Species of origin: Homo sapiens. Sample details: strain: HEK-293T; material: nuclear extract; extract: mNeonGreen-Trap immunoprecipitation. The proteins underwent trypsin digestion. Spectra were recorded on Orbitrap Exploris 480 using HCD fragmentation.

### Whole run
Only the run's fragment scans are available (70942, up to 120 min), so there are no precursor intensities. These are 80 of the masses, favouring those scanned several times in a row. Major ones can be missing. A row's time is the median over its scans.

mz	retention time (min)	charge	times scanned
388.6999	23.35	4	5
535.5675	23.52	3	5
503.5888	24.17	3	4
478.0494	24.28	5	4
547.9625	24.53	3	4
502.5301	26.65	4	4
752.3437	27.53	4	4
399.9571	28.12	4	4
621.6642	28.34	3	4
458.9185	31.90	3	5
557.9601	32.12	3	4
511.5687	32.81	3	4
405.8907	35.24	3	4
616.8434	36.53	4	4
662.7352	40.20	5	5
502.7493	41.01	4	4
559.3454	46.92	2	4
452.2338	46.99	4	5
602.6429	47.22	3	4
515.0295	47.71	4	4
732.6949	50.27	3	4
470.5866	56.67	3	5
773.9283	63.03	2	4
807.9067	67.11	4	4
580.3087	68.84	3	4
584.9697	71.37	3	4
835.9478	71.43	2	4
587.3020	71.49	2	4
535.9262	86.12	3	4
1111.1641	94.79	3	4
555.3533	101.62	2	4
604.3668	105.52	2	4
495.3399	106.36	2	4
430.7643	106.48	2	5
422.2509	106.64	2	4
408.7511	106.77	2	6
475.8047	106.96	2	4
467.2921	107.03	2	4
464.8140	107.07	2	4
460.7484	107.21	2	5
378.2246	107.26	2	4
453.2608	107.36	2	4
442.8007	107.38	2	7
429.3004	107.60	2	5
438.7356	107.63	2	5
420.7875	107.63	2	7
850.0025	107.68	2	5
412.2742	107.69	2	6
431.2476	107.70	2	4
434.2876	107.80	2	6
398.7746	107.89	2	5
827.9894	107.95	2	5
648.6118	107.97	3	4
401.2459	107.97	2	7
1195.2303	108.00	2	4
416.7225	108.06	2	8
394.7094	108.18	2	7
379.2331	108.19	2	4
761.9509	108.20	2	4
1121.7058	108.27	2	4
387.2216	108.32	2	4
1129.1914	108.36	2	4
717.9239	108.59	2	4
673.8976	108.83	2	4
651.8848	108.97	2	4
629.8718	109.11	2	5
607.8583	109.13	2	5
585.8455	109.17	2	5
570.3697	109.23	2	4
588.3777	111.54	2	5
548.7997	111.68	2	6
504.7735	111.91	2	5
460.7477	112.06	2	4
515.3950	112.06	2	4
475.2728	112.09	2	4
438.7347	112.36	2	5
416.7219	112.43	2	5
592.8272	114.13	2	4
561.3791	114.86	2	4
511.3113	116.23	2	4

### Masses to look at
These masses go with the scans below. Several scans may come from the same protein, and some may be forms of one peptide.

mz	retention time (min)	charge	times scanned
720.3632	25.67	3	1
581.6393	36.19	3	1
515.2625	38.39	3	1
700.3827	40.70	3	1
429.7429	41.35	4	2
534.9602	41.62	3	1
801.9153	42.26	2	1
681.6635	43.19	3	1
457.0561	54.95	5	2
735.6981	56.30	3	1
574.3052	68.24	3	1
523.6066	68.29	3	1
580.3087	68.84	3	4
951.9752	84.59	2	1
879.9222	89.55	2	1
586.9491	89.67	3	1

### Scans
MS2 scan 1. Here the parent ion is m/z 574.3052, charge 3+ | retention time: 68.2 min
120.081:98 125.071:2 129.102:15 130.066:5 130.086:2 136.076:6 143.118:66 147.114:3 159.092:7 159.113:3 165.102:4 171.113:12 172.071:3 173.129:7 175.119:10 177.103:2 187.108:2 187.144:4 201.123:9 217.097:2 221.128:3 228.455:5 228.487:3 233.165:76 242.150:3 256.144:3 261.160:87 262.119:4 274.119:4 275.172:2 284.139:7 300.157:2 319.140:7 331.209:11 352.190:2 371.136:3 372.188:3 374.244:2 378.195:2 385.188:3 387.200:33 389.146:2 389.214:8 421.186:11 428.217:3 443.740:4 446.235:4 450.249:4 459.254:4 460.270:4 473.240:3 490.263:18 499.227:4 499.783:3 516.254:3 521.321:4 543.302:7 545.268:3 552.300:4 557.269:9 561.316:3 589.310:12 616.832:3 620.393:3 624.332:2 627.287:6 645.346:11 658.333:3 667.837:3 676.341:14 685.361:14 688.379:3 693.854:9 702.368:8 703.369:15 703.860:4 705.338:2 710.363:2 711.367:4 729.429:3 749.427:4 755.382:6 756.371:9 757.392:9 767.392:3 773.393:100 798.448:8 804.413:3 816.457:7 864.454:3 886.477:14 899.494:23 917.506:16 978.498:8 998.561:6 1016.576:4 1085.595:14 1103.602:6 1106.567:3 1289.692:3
Candidate: none found

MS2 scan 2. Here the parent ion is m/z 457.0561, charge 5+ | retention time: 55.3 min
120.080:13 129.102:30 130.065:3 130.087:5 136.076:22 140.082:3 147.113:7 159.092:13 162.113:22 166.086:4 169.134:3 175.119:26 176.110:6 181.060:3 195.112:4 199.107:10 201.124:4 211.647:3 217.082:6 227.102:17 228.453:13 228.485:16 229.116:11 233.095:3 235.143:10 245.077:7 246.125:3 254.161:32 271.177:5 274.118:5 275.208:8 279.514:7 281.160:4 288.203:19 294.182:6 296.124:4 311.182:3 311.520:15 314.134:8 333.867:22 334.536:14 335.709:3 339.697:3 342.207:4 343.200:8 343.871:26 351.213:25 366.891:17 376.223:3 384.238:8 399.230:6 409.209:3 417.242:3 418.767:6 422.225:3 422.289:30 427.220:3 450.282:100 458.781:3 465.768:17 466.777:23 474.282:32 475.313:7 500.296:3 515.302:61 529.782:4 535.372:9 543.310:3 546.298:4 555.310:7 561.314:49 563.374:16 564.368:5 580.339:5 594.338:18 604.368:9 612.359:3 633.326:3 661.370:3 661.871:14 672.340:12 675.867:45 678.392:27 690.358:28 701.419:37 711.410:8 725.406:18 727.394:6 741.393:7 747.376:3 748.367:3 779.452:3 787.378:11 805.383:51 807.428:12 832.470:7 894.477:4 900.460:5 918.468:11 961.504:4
Candidate: VYFRLPRPPPPEMPESLKK
Certainty: 99%
Alternatives: nothing close
Peak identities: 120.08 is imm F | 129.10 is y1-18 | 130.09 is y1-17 | 136.08 is imm Y | 147.11 is y1 | 235.14 is a2 | 275.21 is y2 | 296.12 is int(PES-18) | 311.52 is b7(3+) | 314.13 is int(PES) | 342.21 is y6-18(2+) | 343.87 is b8(3+) | 351.21 is y6(2+) | 376.22 is b9(3+) | 427.22 is int(PESL) | 466.78 is b7(2+) | 515.30 is b8(2+) | 529.78 is y9(2+) | 555.31 is b9-17(2+) | 604.37 is y5 | 612.36 is b10(2+) | 701.42 is y6 | 725.41 is b12(2+) | 832.47 is y7 | 961.50 is y8
Another precursor seems to contribute: RPPVLDESWIR/3 at m/z 456.59, with 175.12 is y1 | 254.16 is b2 | 288.20 is y2 | 450.28 is b4 | 474.28 is y3 | 561.31 is y4 | 678.39 is b6 | 690.36 is y5 | 805.38 is y6 | 918.47 is y7

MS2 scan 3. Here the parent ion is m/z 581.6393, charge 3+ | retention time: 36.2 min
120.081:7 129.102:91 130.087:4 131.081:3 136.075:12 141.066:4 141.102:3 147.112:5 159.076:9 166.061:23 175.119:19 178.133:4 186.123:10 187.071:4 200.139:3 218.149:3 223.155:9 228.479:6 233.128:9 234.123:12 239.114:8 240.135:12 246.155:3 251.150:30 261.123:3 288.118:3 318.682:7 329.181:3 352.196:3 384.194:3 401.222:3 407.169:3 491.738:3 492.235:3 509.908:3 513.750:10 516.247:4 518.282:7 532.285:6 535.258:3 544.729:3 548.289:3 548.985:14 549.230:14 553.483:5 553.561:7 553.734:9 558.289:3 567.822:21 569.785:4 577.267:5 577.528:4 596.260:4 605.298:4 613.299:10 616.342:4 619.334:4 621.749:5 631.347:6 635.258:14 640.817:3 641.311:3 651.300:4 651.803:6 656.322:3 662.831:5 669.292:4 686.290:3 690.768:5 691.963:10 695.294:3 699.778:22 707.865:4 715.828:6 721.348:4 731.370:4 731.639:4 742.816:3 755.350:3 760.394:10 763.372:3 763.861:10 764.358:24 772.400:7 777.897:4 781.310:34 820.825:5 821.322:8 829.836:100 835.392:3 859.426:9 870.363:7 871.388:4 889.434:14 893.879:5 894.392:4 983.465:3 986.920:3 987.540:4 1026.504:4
Candidate: AKEADQLKQDLQEAR
Certainty: 90%
Alternatives: nothing close
Peak identities: 175.12 is y1 | 200.14 is b2 | 246.16 is y2 | 329.18 is b3 | 616.34 is y5 | 707.87 is y12(2+) | 731.37 is y6 | 763.37 is y13-18(2+) | 772.40 is y13(2+) | 859.43 is y7

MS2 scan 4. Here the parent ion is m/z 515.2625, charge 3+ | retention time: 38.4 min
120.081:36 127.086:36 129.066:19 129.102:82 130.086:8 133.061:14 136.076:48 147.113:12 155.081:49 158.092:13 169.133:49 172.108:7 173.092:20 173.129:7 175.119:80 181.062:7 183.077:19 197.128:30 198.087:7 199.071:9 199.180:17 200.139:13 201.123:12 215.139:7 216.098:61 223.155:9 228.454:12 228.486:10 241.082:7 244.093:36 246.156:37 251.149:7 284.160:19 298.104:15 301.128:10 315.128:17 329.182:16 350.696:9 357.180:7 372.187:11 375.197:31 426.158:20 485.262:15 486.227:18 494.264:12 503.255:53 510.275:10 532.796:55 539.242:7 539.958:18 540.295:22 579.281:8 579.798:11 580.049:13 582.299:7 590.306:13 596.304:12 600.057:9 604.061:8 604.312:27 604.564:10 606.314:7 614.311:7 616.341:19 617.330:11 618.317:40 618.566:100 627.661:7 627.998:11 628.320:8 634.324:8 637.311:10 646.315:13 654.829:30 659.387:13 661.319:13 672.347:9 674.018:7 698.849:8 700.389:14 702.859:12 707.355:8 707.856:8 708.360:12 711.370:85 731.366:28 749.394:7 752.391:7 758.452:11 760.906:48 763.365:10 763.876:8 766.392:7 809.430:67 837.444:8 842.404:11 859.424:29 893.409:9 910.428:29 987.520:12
Relative to scan 3, this peptide measures about 199.13 Da lighter. The peaks in common include scan 3's y1, y2, y5, y6 and y7.
Candidate: EADQLKQDLQEAR
Certainty: 99%
Alternatives: nothing close
Peak identities: 158.09 is y1-17 | 173.09 is a2 | 175.12 is y1 | 183.08 is b2-18 | 246.16 is y2 | 298.10 is b3-18 | 315.13 is int(ADQ) | 357.18 is y6-18(2+) | 372.19 is int(KQD) | 375.20 is y3 | 426.16 is b4-18 | 485.26 is y8-18(2+) | 486.23 is y4-17 | 494.26 is y8(2+) | 503.26 is y4 | 539.24 is b5-18 | 616.34 is y5 | 672.35 is y11(2+) | 731.37 is y6 | 842.40 is y7-17 | 859.42 is y7 | 910.43 is b8-18 | 987.52 is y8

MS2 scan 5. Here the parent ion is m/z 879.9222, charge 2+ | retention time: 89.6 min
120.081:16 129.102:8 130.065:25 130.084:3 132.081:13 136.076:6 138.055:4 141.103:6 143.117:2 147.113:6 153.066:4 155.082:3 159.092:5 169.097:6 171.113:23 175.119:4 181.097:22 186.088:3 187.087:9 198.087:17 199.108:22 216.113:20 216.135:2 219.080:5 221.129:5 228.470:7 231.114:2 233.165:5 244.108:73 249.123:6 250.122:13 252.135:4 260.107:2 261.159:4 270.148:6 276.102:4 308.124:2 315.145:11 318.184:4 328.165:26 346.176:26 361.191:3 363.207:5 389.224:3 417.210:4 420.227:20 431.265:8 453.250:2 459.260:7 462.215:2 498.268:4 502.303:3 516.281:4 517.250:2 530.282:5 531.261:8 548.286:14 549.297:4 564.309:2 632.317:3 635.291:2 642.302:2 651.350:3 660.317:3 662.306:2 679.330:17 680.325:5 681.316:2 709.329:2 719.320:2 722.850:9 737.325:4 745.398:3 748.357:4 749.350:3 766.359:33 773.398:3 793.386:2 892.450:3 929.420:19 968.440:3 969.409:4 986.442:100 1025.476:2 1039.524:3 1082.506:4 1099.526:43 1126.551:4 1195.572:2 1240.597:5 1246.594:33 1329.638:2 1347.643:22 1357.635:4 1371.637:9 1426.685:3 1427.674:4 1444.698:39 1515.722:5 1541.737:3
Candidate: GWAPTFLGYSMQGLCK
Certainty: 99%
Alternatives: nothing close
Peak identities: 120.08 is imm F | 129.10 is y1-18 | 130.08 is y1-17 | 136.08 is imm Y | 141.10 is int(AP-28) | 143.12 is int(LG-28) | 147.11 is y1 | 159.09 is imm W | 169.10 is int(AP) | 171.11 is int(LG) | 181.10 is int(PT-18) | 186.09 is int(QG) | 199.11 is int(PT) | 216.11 is a2 | 219.08 is int(SM) | 221.13 is int(TF-28) | 231.11 is int(TF-18) | 233.17 is int(FL-28) | 244.11 is b2 | 249.12 is int(TF) | 250.12 is y2 | 260.11 is int(MQ) | 261.16 is int(FL) | 308.12 is int(GYS) | 315.15 is b3 | 346.18 is y3-17 | 363.21 is y3 | 417.21 is int(APTF) | 420.23 is y4 | 459.26 is int(PTFL) | 516.28 is int(PTFLG) | 531.26 is y5-17 | 548.29 is y5 | 632.32 is a6 | 642.30 is b6-18 | 660.32 is b6 | 662.31 is y6-17 | 679.33 is y6 | 722.85 is y13(2+) | 745.40 is a7 | 766.36 is y7 | 773.40 is b7 | 929.42 is y8 | 968.44 is y9-18 | 969.41 is y9-17 | 986.44 is y9 | 1082.51 is y10-17 | 1099.53 is y10 | 1246.59 is y11 | 1329.64 is y12-18 | 1347.64 is y12 | 1426.69 is y13-18 | 1427.67 is y13-17 | 1444.70 is y13 | 1515.72 is y14

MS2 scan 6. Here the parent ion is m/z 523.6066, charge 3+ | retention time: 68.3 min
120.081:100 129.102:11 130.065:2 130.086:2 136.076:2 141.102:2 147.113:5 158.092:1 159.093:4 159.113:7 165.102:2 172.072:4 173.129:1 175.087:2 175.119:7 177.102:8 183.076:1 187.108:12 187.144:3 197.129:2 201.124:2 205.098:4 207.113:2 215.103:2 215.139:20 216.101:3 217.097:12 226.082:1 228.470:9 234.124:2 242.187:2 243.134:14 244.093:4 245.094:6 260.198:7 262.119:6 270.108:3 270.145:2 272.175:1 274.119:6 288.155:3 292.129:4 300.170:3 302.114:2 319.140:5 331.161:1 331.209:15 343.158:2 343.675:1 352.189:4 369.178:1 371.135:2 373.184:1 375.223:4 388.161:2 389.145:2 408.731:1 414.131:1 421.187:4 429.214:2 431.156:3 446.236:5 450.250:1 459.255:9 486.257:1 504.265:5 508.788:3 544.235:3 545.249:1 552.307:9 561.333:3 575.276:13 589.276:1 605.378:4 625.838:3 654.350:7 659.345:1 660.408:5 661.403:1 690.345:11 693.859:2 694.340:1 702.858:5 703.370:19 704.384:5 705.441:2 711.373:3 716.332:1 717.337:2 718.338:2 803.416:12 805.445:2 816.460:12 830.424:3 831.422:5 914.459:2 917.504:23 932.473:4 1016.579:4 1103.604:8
Candidate: FNGFSVTLKEDGVR
Certainty: 99%
Alternatives: nothing close
Peak identities: 120.08 is imm F | 158.09 is y1-17 | 159.11 is int(SV-28) | 172.07 is int(NG) | 173.13 is int(VT-28) | 175.12 is y1 | 177.10 is int(GF-28) | 187.11 is int(SV) | 187.14 is int(TL-28) | 197.13 is int(TL-18) | 201.12 is int(VT) | 205.10 is int(GF) | 215.14 is int(TL) | 234.12 is a2 | 242.19 is int(LK) | 245.09 is b2-17 | 262.12 is b2 | 270.15 is int(SVT-18) | 274.12 is int(GFS-18) | 288.16 is int(SVT) | 292.13 is int(GFS) | 302.11 is b3-17 | 319.14 is b3 | 331.21 is y3 | 343.68 is y6-17(2+) | 352.19 is y6(2+) | 408.73 is y7(2+) | 429.21 is y4-17 | 446.24 is y4 | 450.25 is y8-18(2+) | 459.26 is y8(2+) | 486.26 is int(LKED) | 508.79 is y9(2+) | 552.31 is y10(2+) | 575.28 is y5 | 625.84 is y11(2+) | 654.35 is y12(2+) | 702.86 is y13-17(2+) | 703.37 is y6 | 711.37 is y13(2+) | 816.46 is y7 | 917.50 is y8 | 1016.58 is y9 | 1103.60 is y10

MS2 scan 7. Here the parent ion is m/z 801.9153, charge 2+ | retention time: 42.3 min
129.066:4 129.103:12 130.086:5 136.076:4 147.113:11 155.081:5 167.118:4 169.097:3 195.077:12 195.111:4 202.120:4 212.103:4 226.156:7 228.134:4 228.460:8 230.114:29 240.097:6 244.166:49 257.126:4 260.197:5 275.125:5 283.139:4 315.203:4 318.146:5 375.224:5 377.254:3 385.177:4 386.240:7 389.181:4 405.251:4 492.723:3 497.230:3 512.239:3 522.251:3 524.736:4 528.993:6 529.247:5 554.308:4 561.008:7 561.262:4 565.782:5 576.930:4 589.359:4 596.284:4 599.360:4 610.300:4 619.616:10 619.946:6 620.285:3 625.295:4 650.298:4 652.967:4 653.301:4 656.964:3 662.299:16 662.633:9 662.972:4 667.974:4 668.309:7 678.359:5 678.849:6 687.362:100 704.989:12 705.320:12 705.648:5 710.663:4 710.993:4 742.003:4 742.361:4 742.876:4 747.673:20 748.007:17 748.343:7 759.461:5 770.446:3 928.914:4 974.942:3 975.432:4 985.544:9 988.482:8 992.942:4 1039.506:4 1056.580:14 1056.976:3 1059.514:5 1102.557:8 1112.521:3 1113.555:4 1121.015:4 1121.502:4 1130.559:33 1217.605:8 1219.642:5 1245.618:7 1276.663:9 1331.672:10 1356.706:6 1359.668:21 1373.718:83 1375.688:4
Candidate: TQPGYANTLRDAAPK
Certainty: 99%
Alternatives: nothing close
Peak identities: 129.10 is y1-18 | 130.09 is y1-17 | 136.08 is imm Y | 147.11 is y1 | 155.08 is int(PG) | 169.10 is int(AP) | 202.12 is a2 | 212.10 is b2-18 | 226.16 is y2-18 | 230.11 is b2 | 244.17 is y2 | 283.14 is int(QPG) | 315.20 is y3 | 318.15 is int(PGY) | 386.24 is y4 | 389.18 is int(PGYA) | 678.36 is y13-18(2+) | 678.85 is y13-17(2+) | 687.36 is y13(2+) | 742.88 is y14-17(2+) | 770.45 is y7 | 985.54 is y9 | 1056.58 is y10 | 1102.56 is b10 | 1219.64 is y11 | 1276.66 is y12 | 1331.67 is a13 | 1359.67 is b13 | 1373.72 is y13

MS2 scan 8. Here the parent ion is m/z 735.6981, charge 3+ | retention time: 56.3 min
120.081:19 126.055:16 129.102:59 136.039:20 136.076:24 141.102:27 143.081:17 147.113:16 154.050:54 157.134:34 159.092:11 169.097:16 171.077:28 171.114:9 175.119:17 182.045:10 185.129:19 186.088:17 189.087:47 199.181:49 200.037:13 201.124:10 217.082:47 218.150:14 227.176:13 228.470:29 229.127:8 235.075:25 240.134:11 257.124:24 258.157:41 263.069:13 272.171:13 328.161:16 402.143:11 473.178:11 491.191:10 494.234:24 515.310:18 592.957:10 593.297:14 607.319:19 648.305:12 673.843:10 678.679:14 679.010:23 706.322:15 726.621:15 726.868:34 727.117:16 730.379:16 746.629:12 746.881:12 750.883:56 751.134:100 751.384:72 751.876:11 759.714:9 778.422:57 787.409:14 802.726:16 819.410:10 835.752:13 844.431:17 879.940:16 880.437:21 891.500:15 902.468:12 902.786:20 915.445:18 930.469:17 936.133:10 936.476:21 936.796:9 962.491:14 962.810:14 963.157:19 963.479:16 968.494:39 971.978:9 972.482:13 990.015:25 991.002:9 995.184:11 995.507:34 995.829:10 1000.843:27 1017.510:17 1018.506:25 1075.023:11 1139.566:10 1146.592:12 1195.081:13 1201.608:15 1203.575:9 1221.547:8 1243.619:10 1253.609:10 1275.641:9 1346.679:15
Candidate: SEETADLLAEKAQITEEEAK
Certainty: 99%
Alternatives: nothing close
Peak identities: 129.10 is y1-18 | 147.11 is y1 | 189.09 is a2 | 201.12 is y2-17 | 217.08 is b2 | 218.15 is y2 | 673.84 is y12(2+) | 706.32 is y6 | 730.38 is y13(2+) | 778.42 is y14-17(2+) | 819.41 is y7 | 844.43 is y15(2+) | 930.47 is y17(2+) | 1018.51 is y9 | 1146.59 is y10 | 1275.64 is y11 | 1346.68 is y12

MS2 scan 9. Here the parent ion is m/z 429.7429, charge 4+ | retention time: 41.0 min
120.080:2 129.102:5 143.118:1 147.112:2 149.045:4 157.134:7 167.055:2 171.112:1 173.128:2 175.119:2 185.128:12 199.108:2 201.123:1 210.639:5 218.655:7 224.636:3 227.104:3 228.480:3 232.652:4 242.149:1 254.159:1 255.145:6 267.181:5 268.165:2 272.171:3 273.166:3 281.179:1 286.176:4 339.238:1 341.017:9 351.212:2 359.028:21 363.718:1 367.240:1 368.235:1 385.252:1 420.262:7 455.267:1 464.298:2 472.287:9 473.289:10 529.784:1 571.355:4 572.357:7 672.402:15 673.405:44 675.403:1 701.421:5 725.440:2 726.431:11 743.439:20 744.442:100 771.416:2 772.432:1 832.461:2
Against scan 2, this peptide measures about 565.30 Da lighter. The peaks in common include that scan's y1, y6, y6(2+), y7 and y9(2+). Shifted by that mass, divided by the ion's charge: that scan's b8(2+) to 232.65 (b4(2+) here).
Candidate: LPRPPPPEMPESLKK
Certainty: 90%
Alternatives: nothing close
Peak identities: 129.10 is y1-18 | 147.11 is y1 | 175.12 is b3-18(2+) | 232.65 is b4(2+) | 272.17 is b5-18(2+) | 281.18 is b5(2+) | 351.21 is y6(2+) | 367.24 is b3 | 464.30 is b4 | 529.78 is y9(2+) | 701.42 is y6 | 832.46 is y7

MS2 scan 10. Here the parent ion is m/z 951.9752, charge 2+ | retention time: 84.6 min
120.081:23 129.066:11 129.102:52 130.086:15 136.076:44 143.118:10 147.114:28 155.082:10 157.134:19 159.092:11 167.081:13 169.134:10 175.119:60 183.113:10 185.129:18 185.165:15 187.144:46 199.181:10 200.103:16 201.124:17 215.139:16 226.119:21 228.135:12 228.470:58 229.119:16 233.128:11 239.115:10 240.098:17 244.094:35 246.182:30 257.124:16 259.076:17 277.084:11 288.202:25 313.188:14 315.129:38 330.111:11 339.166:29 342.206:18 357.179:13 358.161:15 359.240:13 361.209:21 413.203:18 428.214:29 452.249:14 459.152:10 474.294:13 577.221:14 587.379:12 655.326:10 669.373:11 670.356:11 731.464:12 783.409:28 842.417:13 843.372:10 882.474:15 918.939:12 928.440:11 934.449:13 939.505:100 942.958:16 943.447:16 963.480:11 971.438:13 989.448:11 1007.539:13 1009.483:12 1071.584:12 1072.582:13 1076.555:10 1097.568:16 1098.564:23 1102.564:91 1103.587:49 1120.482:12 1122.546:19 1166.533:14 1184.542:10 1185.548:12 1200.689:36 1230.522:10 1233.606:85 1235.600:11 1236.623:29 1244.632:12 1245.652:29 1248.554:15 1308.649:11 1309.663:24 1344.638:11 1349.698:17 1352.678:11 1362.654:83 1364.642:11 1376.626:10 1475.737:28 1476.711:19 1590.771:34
Candidate: IAQDLEMYGVNYFAIR
Certainty: 99%
Alternatives: nothing close
Peak identities: 120.08 is imm F | 136.08 is imm Y | 157.13 is a2 | 175.12 is y1 | 185.13 is b2 | 288.20 is y2 | 313.19 is b3 | 315.13 is int(AQD) | 357.18 is int(QDL) | 358.16 is int(DLE) | 359.24 is y3 | 428.21 is b4 | 669.37 is y5 | 783.41 is y6 | 882.47 is y7 | 939.51 is y8 | 942.96 is prec-18(2+) | 1102.56 is y9 | 1233.61 is y10 | 1344.64 is y11-18 | 1362.65 is y11 | 1475.74 is y12 | 1590.77 is y13
Another precursor seems to contribute: EM[Oxidation]AEIRDQMQQQLNDYEQLLDVK/3 at m/z 951.78, with 147.11 is y1 | 246.18 is y2 | 277.08 is b2 | 361.21 is y3 | 474.29 is y4 | 587.38 is y5 | 1007.54 is y8 | 1120.48 is b9 | 1349.70 is y11

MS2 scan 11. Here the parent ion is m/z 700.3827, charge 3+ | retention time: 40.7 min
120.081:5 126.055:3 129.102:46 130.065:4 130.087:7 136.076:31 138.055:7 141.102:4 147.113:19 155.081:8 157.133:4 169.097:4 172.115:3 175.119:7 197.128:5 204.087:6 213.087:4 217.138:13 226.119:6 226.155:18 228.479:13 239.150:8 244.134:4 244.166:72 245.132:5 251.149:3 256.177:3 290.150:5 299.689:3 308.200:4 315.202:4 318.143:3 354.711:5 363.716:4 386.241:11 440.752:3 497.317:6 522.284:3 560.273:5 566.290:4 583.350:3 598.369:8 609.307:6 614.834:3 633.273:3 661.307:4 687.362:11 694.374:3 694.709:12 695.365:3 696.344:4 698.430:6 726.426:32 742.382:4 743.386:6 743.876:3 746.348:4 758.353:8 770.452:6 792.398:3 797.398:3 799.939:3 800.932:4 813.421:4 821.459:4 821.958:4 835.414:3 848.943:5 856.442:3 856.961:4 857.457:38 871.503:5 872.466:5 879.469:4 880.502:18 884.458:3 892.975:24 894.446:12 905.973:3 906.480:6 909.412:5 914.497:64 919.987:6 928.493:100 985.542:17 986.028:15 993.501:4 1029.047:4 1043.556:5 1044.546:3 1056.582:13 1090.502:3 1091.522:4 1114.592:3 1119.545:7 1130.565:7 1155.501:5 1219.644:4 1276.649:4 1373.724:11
Against scan 7, the neutral mass is about 496.31 Da heavier. Shared peaks include scan 7's y3, y4, y7, y9, y10, y11, y13 and y13(2+). Shifted by that mass: scan 7's b2 to 726.43 (b6 here).
Candidate: VRIQTQPGYANTLRDAAPK
Certainty: 99%
Alternatives: nothing close
Peak identities: 120.08 is b2-17(2+) | 129.10 is y1-18 | 130.09 is y1-17 | 136.08 is imm Y | 141.10 is int(AP-28) | 147.11 is y1 | 155.08 is int(PG) | 169.10 is int(AP) | 226.12 is int(QP) | 226.16 is y2-18 | 239.15 is b2-17 | 244.17 is y2 | 256.18 is b2 | 299.69 is b5(2+) | 315.20 is y3 | 318.14 is int(PGY) | 354.71 is b6-18(2+) | 363.72 is b6(2+) | 386.24 is y4 | 440.75 is b8(2+) | 497.32 is b4 | 522.28 is b9(2+) | 598.37 is b5 | 687.36 is y13(2+) | 694.37 is prec-18(3+) | 694.71 is prec-17(3+) | 698.43 is a6 | 726.43 is b6 | 742.38 is y14-18(2+) | 770.45 is y7 | 799.94 is b14(2+) | 848.94 is b15-17(2+) | 857.46 is b15(2+) | 871.50 is y8 | 880.50 is b8 | 884.46 is b16-17(2+) | 892.98 is b16(2+) | 919.99 is b17-17(2+) | 928.49 is b17(2+) | 985.54 is y9 | 1043.56 is b9 | 1056.58 is y10 | 1114.59 is b10 | 1219.64 is y11 | 1373.72 is y13

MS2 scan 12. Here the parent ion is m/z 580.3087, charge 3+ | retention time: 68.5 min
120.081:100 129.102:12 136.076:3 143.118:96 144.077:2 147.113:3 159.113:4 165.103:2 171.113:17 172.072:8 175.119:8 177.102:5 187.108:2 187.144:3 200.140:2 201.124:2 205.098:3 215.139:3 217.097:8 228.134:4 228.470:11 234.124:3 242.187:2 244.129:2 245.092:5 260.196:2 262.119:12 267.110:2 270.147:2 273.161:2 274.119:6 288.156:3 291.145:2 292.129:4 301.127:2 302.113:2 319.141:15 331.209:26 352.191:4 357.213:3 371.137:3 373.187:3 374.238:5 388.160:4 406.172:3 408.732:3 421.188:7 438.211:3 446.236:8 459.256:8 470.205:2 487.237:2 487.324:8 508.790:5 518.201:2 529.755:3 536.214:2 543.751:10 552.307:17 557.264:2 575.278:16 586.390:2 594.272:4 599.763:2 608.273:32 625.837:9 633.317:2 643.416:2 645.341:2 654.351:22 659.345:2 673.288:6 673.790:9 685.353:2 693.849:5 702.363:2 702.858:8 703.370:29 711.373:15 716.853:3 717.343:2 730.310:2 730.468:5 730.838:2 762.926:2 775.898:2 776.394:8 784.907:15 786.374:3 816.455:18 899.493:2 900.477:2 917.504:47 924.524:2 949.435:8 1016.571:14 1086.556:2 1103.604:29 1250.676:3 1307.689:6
Relative to scan 6, the neutral mass is about 170.11 Da heavier. Shared peaks include scan 6's y8(2+), y9, y9(2+), y10, y10(2+), y11(2+), y12(2+) and y13(2+).
Candidate: GIFNGFSVTLKEDGVR
Certainty: 99%
Alternatives: nothing close
Peak identities: 120.08 is imm F | 143.12 is a2 | 144.08 is int(NG-28) | 159.11 is int(SV-28) | 171.11 is b2 | 172.07 is int(NG) | 175.12 is y1 | 177.10 is int(GF-28) | 187.11 is int(SV) | 187.14 is int(TL-28) | 201.12 is int(VT) | 205.10 is int(GF) | 215.14 is int(TL) | 234.12 is int(FN-28) | 242.19 is int(LK) | 262.12 is int(FN) | 270.15 is int(SVT-18) | 274.12 is int(GFS-18) | 288.16 is int(SVT) | 292.13 is int(GFS) | 319.14 is int(FNG) | 331.21 is y3 | 352.19 is y6(2+) | 406.17 is int(NGFS) | 408.73 is y7(2+) | 446.24 is y4 | 459.26 is y8(2+) | 508.79 is y9(2+) | 552.31 is y10(2+) | 557.26 is y5-18 | 575.28 is y5 | 625.84 is y11(2+) | 645.34 is y12-18(2+) | 654.35 is y12(2+) | 702.36 is y13-18(2+) | 702.86 is y13-17(2+) | 703.37 is y6 | 711.37 is y13(2+) | 775.90 is y14-18(2+) | 776.39 is y14-17(2+) | 784.91 is y14(2+) | 816.46 is y7 | 899.49 is y8-18 | 900.48 is y8-17 | 917.50 is y8 | 1016.57 is y9 | 1103.60 is y10 | 1250.68 is y11 | 1307.69 is y12
Another precursor seems to contribute: TREGNDLYHEMIESGVINLK/4 at m/z 580.29, with 147.11 is y1 | 260.20 is y2 | 374.24 is y3 | 487.32 is y4 | 586.39 is y5 | 643.42 is y6 | 673.29 is b6 | 786.37 is b7 | 949.44 is b8

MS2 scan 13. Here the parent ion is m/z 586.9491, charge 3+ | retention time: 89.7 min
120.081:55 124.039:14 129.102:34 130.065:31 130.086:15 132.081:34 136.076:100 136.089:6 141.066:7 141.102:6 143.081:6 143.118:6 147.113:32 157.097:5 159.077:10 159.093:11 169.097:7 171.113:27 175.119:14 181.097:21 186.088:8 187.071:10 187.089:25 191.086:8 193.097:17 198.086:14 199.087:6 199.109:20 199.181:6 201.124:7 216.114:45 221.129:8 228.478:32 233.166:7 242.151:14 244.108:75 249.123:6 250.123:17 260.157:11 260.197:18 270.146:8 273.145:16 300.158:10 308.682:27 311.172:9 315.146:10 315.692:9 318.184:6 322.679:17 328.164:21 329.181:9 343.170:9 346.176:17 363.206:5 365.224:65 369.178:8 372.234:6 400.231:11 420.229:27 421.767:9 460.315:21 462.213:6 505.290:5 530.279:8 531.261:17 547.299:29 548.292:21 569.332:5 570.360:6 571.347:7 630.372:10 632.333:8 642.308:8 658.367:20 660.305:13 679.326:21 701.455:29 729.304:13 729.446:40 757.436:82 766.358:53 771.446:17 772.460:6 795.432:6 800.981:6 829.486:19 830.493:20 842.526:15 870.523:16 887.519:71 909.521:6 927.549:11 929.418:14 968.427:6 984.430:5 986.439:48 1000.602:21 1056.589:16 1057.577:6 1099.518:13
The same neutral mass as scan 5, in a different charge state and at about the same time. Shared peaks include scan 5's y3, y4, y5, y6, y7, y8, y9 and y10.
Candidate: GWAPTFLGYSMQGLCK
Certainty: 99%
Alternatives: nothing close
Peak identities: 120.08 is imm F | 129.10 is y1-18 | 130.09 is y1-17 | 136.08 is imm Y | 147.11 is y1 | 159.09 is imm W | 216.11 is a2 | 244.11 is b2 | 250.12 is y2 | 270.15 is int(APT) | 315.15 is b3 | 346.18 is y3-17 | 363.21 is y3 | 420.23 is y4 | 531.26 is y5-17 | 548.29 is y5 | 642.31 is b6-18 | 660.31 is b6 | 679.33 is y6 | 766.36 is y7 | 929.42 is y8 | 968.43 is y9-18 | 986.44 is y9 | 1099.52 is y10

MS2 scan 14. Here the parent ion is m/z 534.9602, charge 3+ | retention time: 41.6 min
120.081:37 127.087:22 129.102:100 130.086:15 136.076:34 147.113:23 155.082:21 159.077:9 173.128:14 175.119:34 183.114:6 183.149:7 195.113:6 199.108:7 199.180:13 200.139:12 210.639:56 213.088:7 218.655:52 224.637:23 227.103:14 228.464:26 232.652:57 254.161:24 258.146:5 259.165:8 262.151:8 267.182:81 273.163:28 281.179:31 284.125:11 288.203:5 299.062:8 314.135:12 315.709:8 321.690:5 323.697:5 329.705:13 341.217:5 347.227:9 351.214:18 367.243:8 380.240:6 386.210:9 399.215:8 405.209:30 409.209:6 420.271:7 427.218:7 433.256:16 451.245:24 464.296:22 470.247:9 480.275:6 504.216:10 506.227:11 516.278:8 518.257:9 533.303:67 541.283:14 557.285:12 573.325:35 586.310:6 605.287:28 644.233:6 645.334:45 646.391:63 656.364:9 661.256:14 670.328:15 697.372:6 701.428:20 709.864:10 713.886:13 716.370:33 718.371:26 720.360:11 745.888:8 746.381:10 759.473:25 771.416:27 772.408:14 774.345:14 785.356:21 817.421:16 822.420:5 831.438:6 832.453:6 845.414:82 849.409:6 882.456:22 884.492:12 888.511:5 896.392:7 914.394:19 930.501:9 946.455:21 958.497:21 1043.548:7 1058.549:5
Compared with scan 9, the neutral mass is about 113.08 Da lighter. The peaks in common include scan 9's y1 and y7. Shifted by that mass, divided by the ion's charge: that scan's b3 to 254.16 (b2 here), b4 to 351.21 (b3 here), b5(2+) to 224.64 (b4(2+) here).
Candidate: PRPPPPEMPESLKK
Certainty: 85%
Alternatives: nothing close
Peak identities: 129.10 is y1-18 | 130.09 is y1-17 | 147.11 is y1 | 224.64 is b4(2+) | 254.16 is b2 | 273.16 is b5(2+) | 321.69 is b6(2+) | 351.21 is b3 | 386.21 is b7(2+) | 771.42 is b7 | 832.45 is y7 | 1058.55 is y9

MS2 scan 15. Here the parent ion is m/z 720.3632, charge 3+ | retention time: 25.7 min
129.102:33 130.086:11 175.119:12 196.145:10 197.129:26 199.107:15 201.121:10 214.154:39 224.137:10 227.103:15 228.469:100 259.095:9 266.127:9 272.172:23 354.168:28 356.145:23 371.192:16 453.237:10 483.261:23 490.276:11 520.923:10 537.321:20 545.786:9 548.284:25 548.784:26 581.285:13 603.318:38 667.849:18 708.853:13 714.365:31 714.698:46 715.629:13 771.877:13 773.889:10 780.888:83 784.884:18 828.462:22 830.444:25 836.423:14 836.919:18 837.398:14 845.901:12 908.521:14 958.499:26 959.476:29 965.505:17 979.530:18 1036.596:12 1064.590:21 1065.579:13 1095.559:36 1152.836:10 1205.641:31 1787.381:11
Candidate: QLEVEPEEPEAENKHKPR
Certainty: 99%
Alternatives: nothing close
Peak identities: 175.12 is y1 | 199.11 is int(EP-28) | 214.15 is a2 | 224.14 is b2-18 | 227.10 is int(EP) | 272.17 is y2 | 354.17 is b3-17 | 356.15 is int(EPE) | 371.19 is b3 | 453.24 is b4-17 | 490.28 is y8(2+) | 537.32 is y4 | 545.79 is y9-18(2+) | 581.29 is b5-18 | 603.32 is y10(2+) | 667.85 is y11(2+) | 714.37 is prec-18(3+) | 714.70 is prec-17(3+) | 771.88 is y13-18(2+) | 780.89 is y13(2+) | 836.42 is y14-18(2+) | 836.92 is y14-18(2+)+i | 908.52 is y7 | 959.48 is y16(2+) | 979.53 is y8 | 1205.64 is y10

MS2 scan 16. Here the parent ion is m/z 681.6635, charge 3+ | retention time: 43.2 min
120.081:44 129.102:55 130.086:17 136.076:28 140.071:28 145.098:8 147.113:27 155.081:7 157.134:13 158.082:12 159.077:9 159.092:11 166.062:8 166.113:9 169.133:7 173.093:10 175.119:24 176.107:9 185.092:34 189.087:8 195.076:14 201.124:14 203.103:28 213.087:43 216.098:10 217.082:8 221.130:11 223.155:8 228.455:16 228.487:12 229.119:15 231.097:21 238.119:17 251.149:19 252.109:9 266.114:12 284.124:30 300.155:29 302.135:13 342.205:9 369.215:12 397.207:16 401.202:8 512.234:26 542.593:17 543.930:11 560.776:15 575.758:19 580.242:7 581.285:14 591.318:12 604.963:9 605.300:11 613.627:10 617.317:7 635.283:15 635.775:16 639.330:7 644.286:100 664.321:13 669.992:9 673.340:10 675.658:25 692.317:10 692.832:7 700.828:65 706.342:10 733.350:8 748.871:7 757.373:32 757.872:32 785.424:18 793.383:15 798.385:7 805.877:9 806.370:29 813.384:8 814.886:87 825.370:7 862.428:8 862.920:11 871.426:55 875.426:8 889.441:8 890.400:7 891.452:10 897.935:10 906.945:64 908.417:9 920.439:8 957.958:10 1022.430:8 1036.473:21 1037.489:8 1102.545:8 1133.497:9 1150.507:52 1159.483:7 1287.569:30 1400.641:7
Candidate: ETALDILHNENSDRGGSSK
Certainty: 99%
Alternatives: nothing close
Peak identities: 129.10 is y1-18 | 130.09 is y1-17 | 145.10 is int(TA-28) | 147.11 is y1 | 155.08 is int(TA-18) | 173.09 is int(TA) | 201.12 is int(LD-28) | 203.10 is a2 | 213.09 is b2-18 | 223.16 is int(LH-28) | 229.12 is int(LD) | 231.10 is b2 | 251.15 is int(LH) | 252.11 is int(HN) | 284.12 is b3-18 | 300.16 is int(ALD) | 302.14 is b3 | 342.21 is int(LDI) | 397.21 is b4-18 | 401.20 is int(TALD) | 512.23 is b5-18 | 575.76 is y11(2+) | 581.29 is y16(3+) | 591.32 is y6 | 604.96 is y17(3+) | 605.30 is y17(3+)+i | 635.28 is y12-18(2+) | 635.78 is y12-17(2+) | 644.29 is y12(2+) | 675.66 is prec-18(3+) | 692.32 is y13-17(2+) | 700.83 is y13(2+) | 706.34 is y7 | 757.37 is y14(2+) | 757.87 is y14(2+)+i | 793.38 is y8 | 805.88 is y15-18(2+) | 806.37 is y15-17(2+) | 814.89 is y15(2+) | 862.43 is y16-18(2+) | 862.92 is y16-17(2+) | 871.43 is y16(2+) | 890.40 is y9-17 | 897.94 is y17-18(2+) | 906.95 is y17(2+) | 1036.47 is y10 | 1150.51 is y11 | 1287.57 is y12 | 1400.64 is y13

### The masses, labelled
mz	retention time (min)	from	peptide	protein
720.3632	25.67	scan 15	QLEVEPEEPEAENKHKPR	LONP1
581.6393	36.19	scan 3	AKEADQLKQDLQEAR	NF2
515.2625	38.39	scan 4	EADQLKQDLQEAR	NF2
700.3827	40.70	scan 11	VRIQTQPGYANTLRDAAPK	SLC25A3
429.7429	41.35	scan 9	LPRPPPPEMPESLKK	SLC25A3
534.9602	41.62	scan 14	PRPPPPEMPESLKK	SLC25A3
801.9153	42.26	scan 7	TQPGYANTLRDAAPK	SLC25A3
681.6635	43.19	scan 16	ETALDILHNENSDRGGSSK	NF2
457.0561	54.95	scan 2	VYFRLPRPPPPEMPESLKK	SLC25A3
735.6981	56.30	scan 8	SEETADLLAEKAQITEEEAK	NF2
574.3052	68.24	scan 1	unassigned	-
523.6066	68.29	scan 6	FNGFSVTLKEDGVR	SLC25A3
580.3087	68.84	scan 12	GIFNGFSVTLKEDGVR	SLC25A3
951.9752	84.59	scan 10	IAQDLEMYGVNYFAIR	NF2
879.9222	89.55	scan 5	GWAPTFLGYSMQGLCK	SLC25A3
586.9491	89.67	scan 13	GWAPTFLGYSMQGLCK	SLC25A3

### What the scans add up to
- Scans 2, 5, 6, 7, 9, 11, 12, 13 and 14: 8 peptides of Solute carrier family 25 member 3 (SLC25A3, Q00325). These scans cover residues 102-117, 122-137, 188-206 and 338-356 of its 362 residues.
- Scans 3, 4, 8, 10 and 16: 5 peptides of Merlin (NF2, P35240). These scans cover residues 210-225, 377-396, 448-462 and 555-573 of its 595 residues.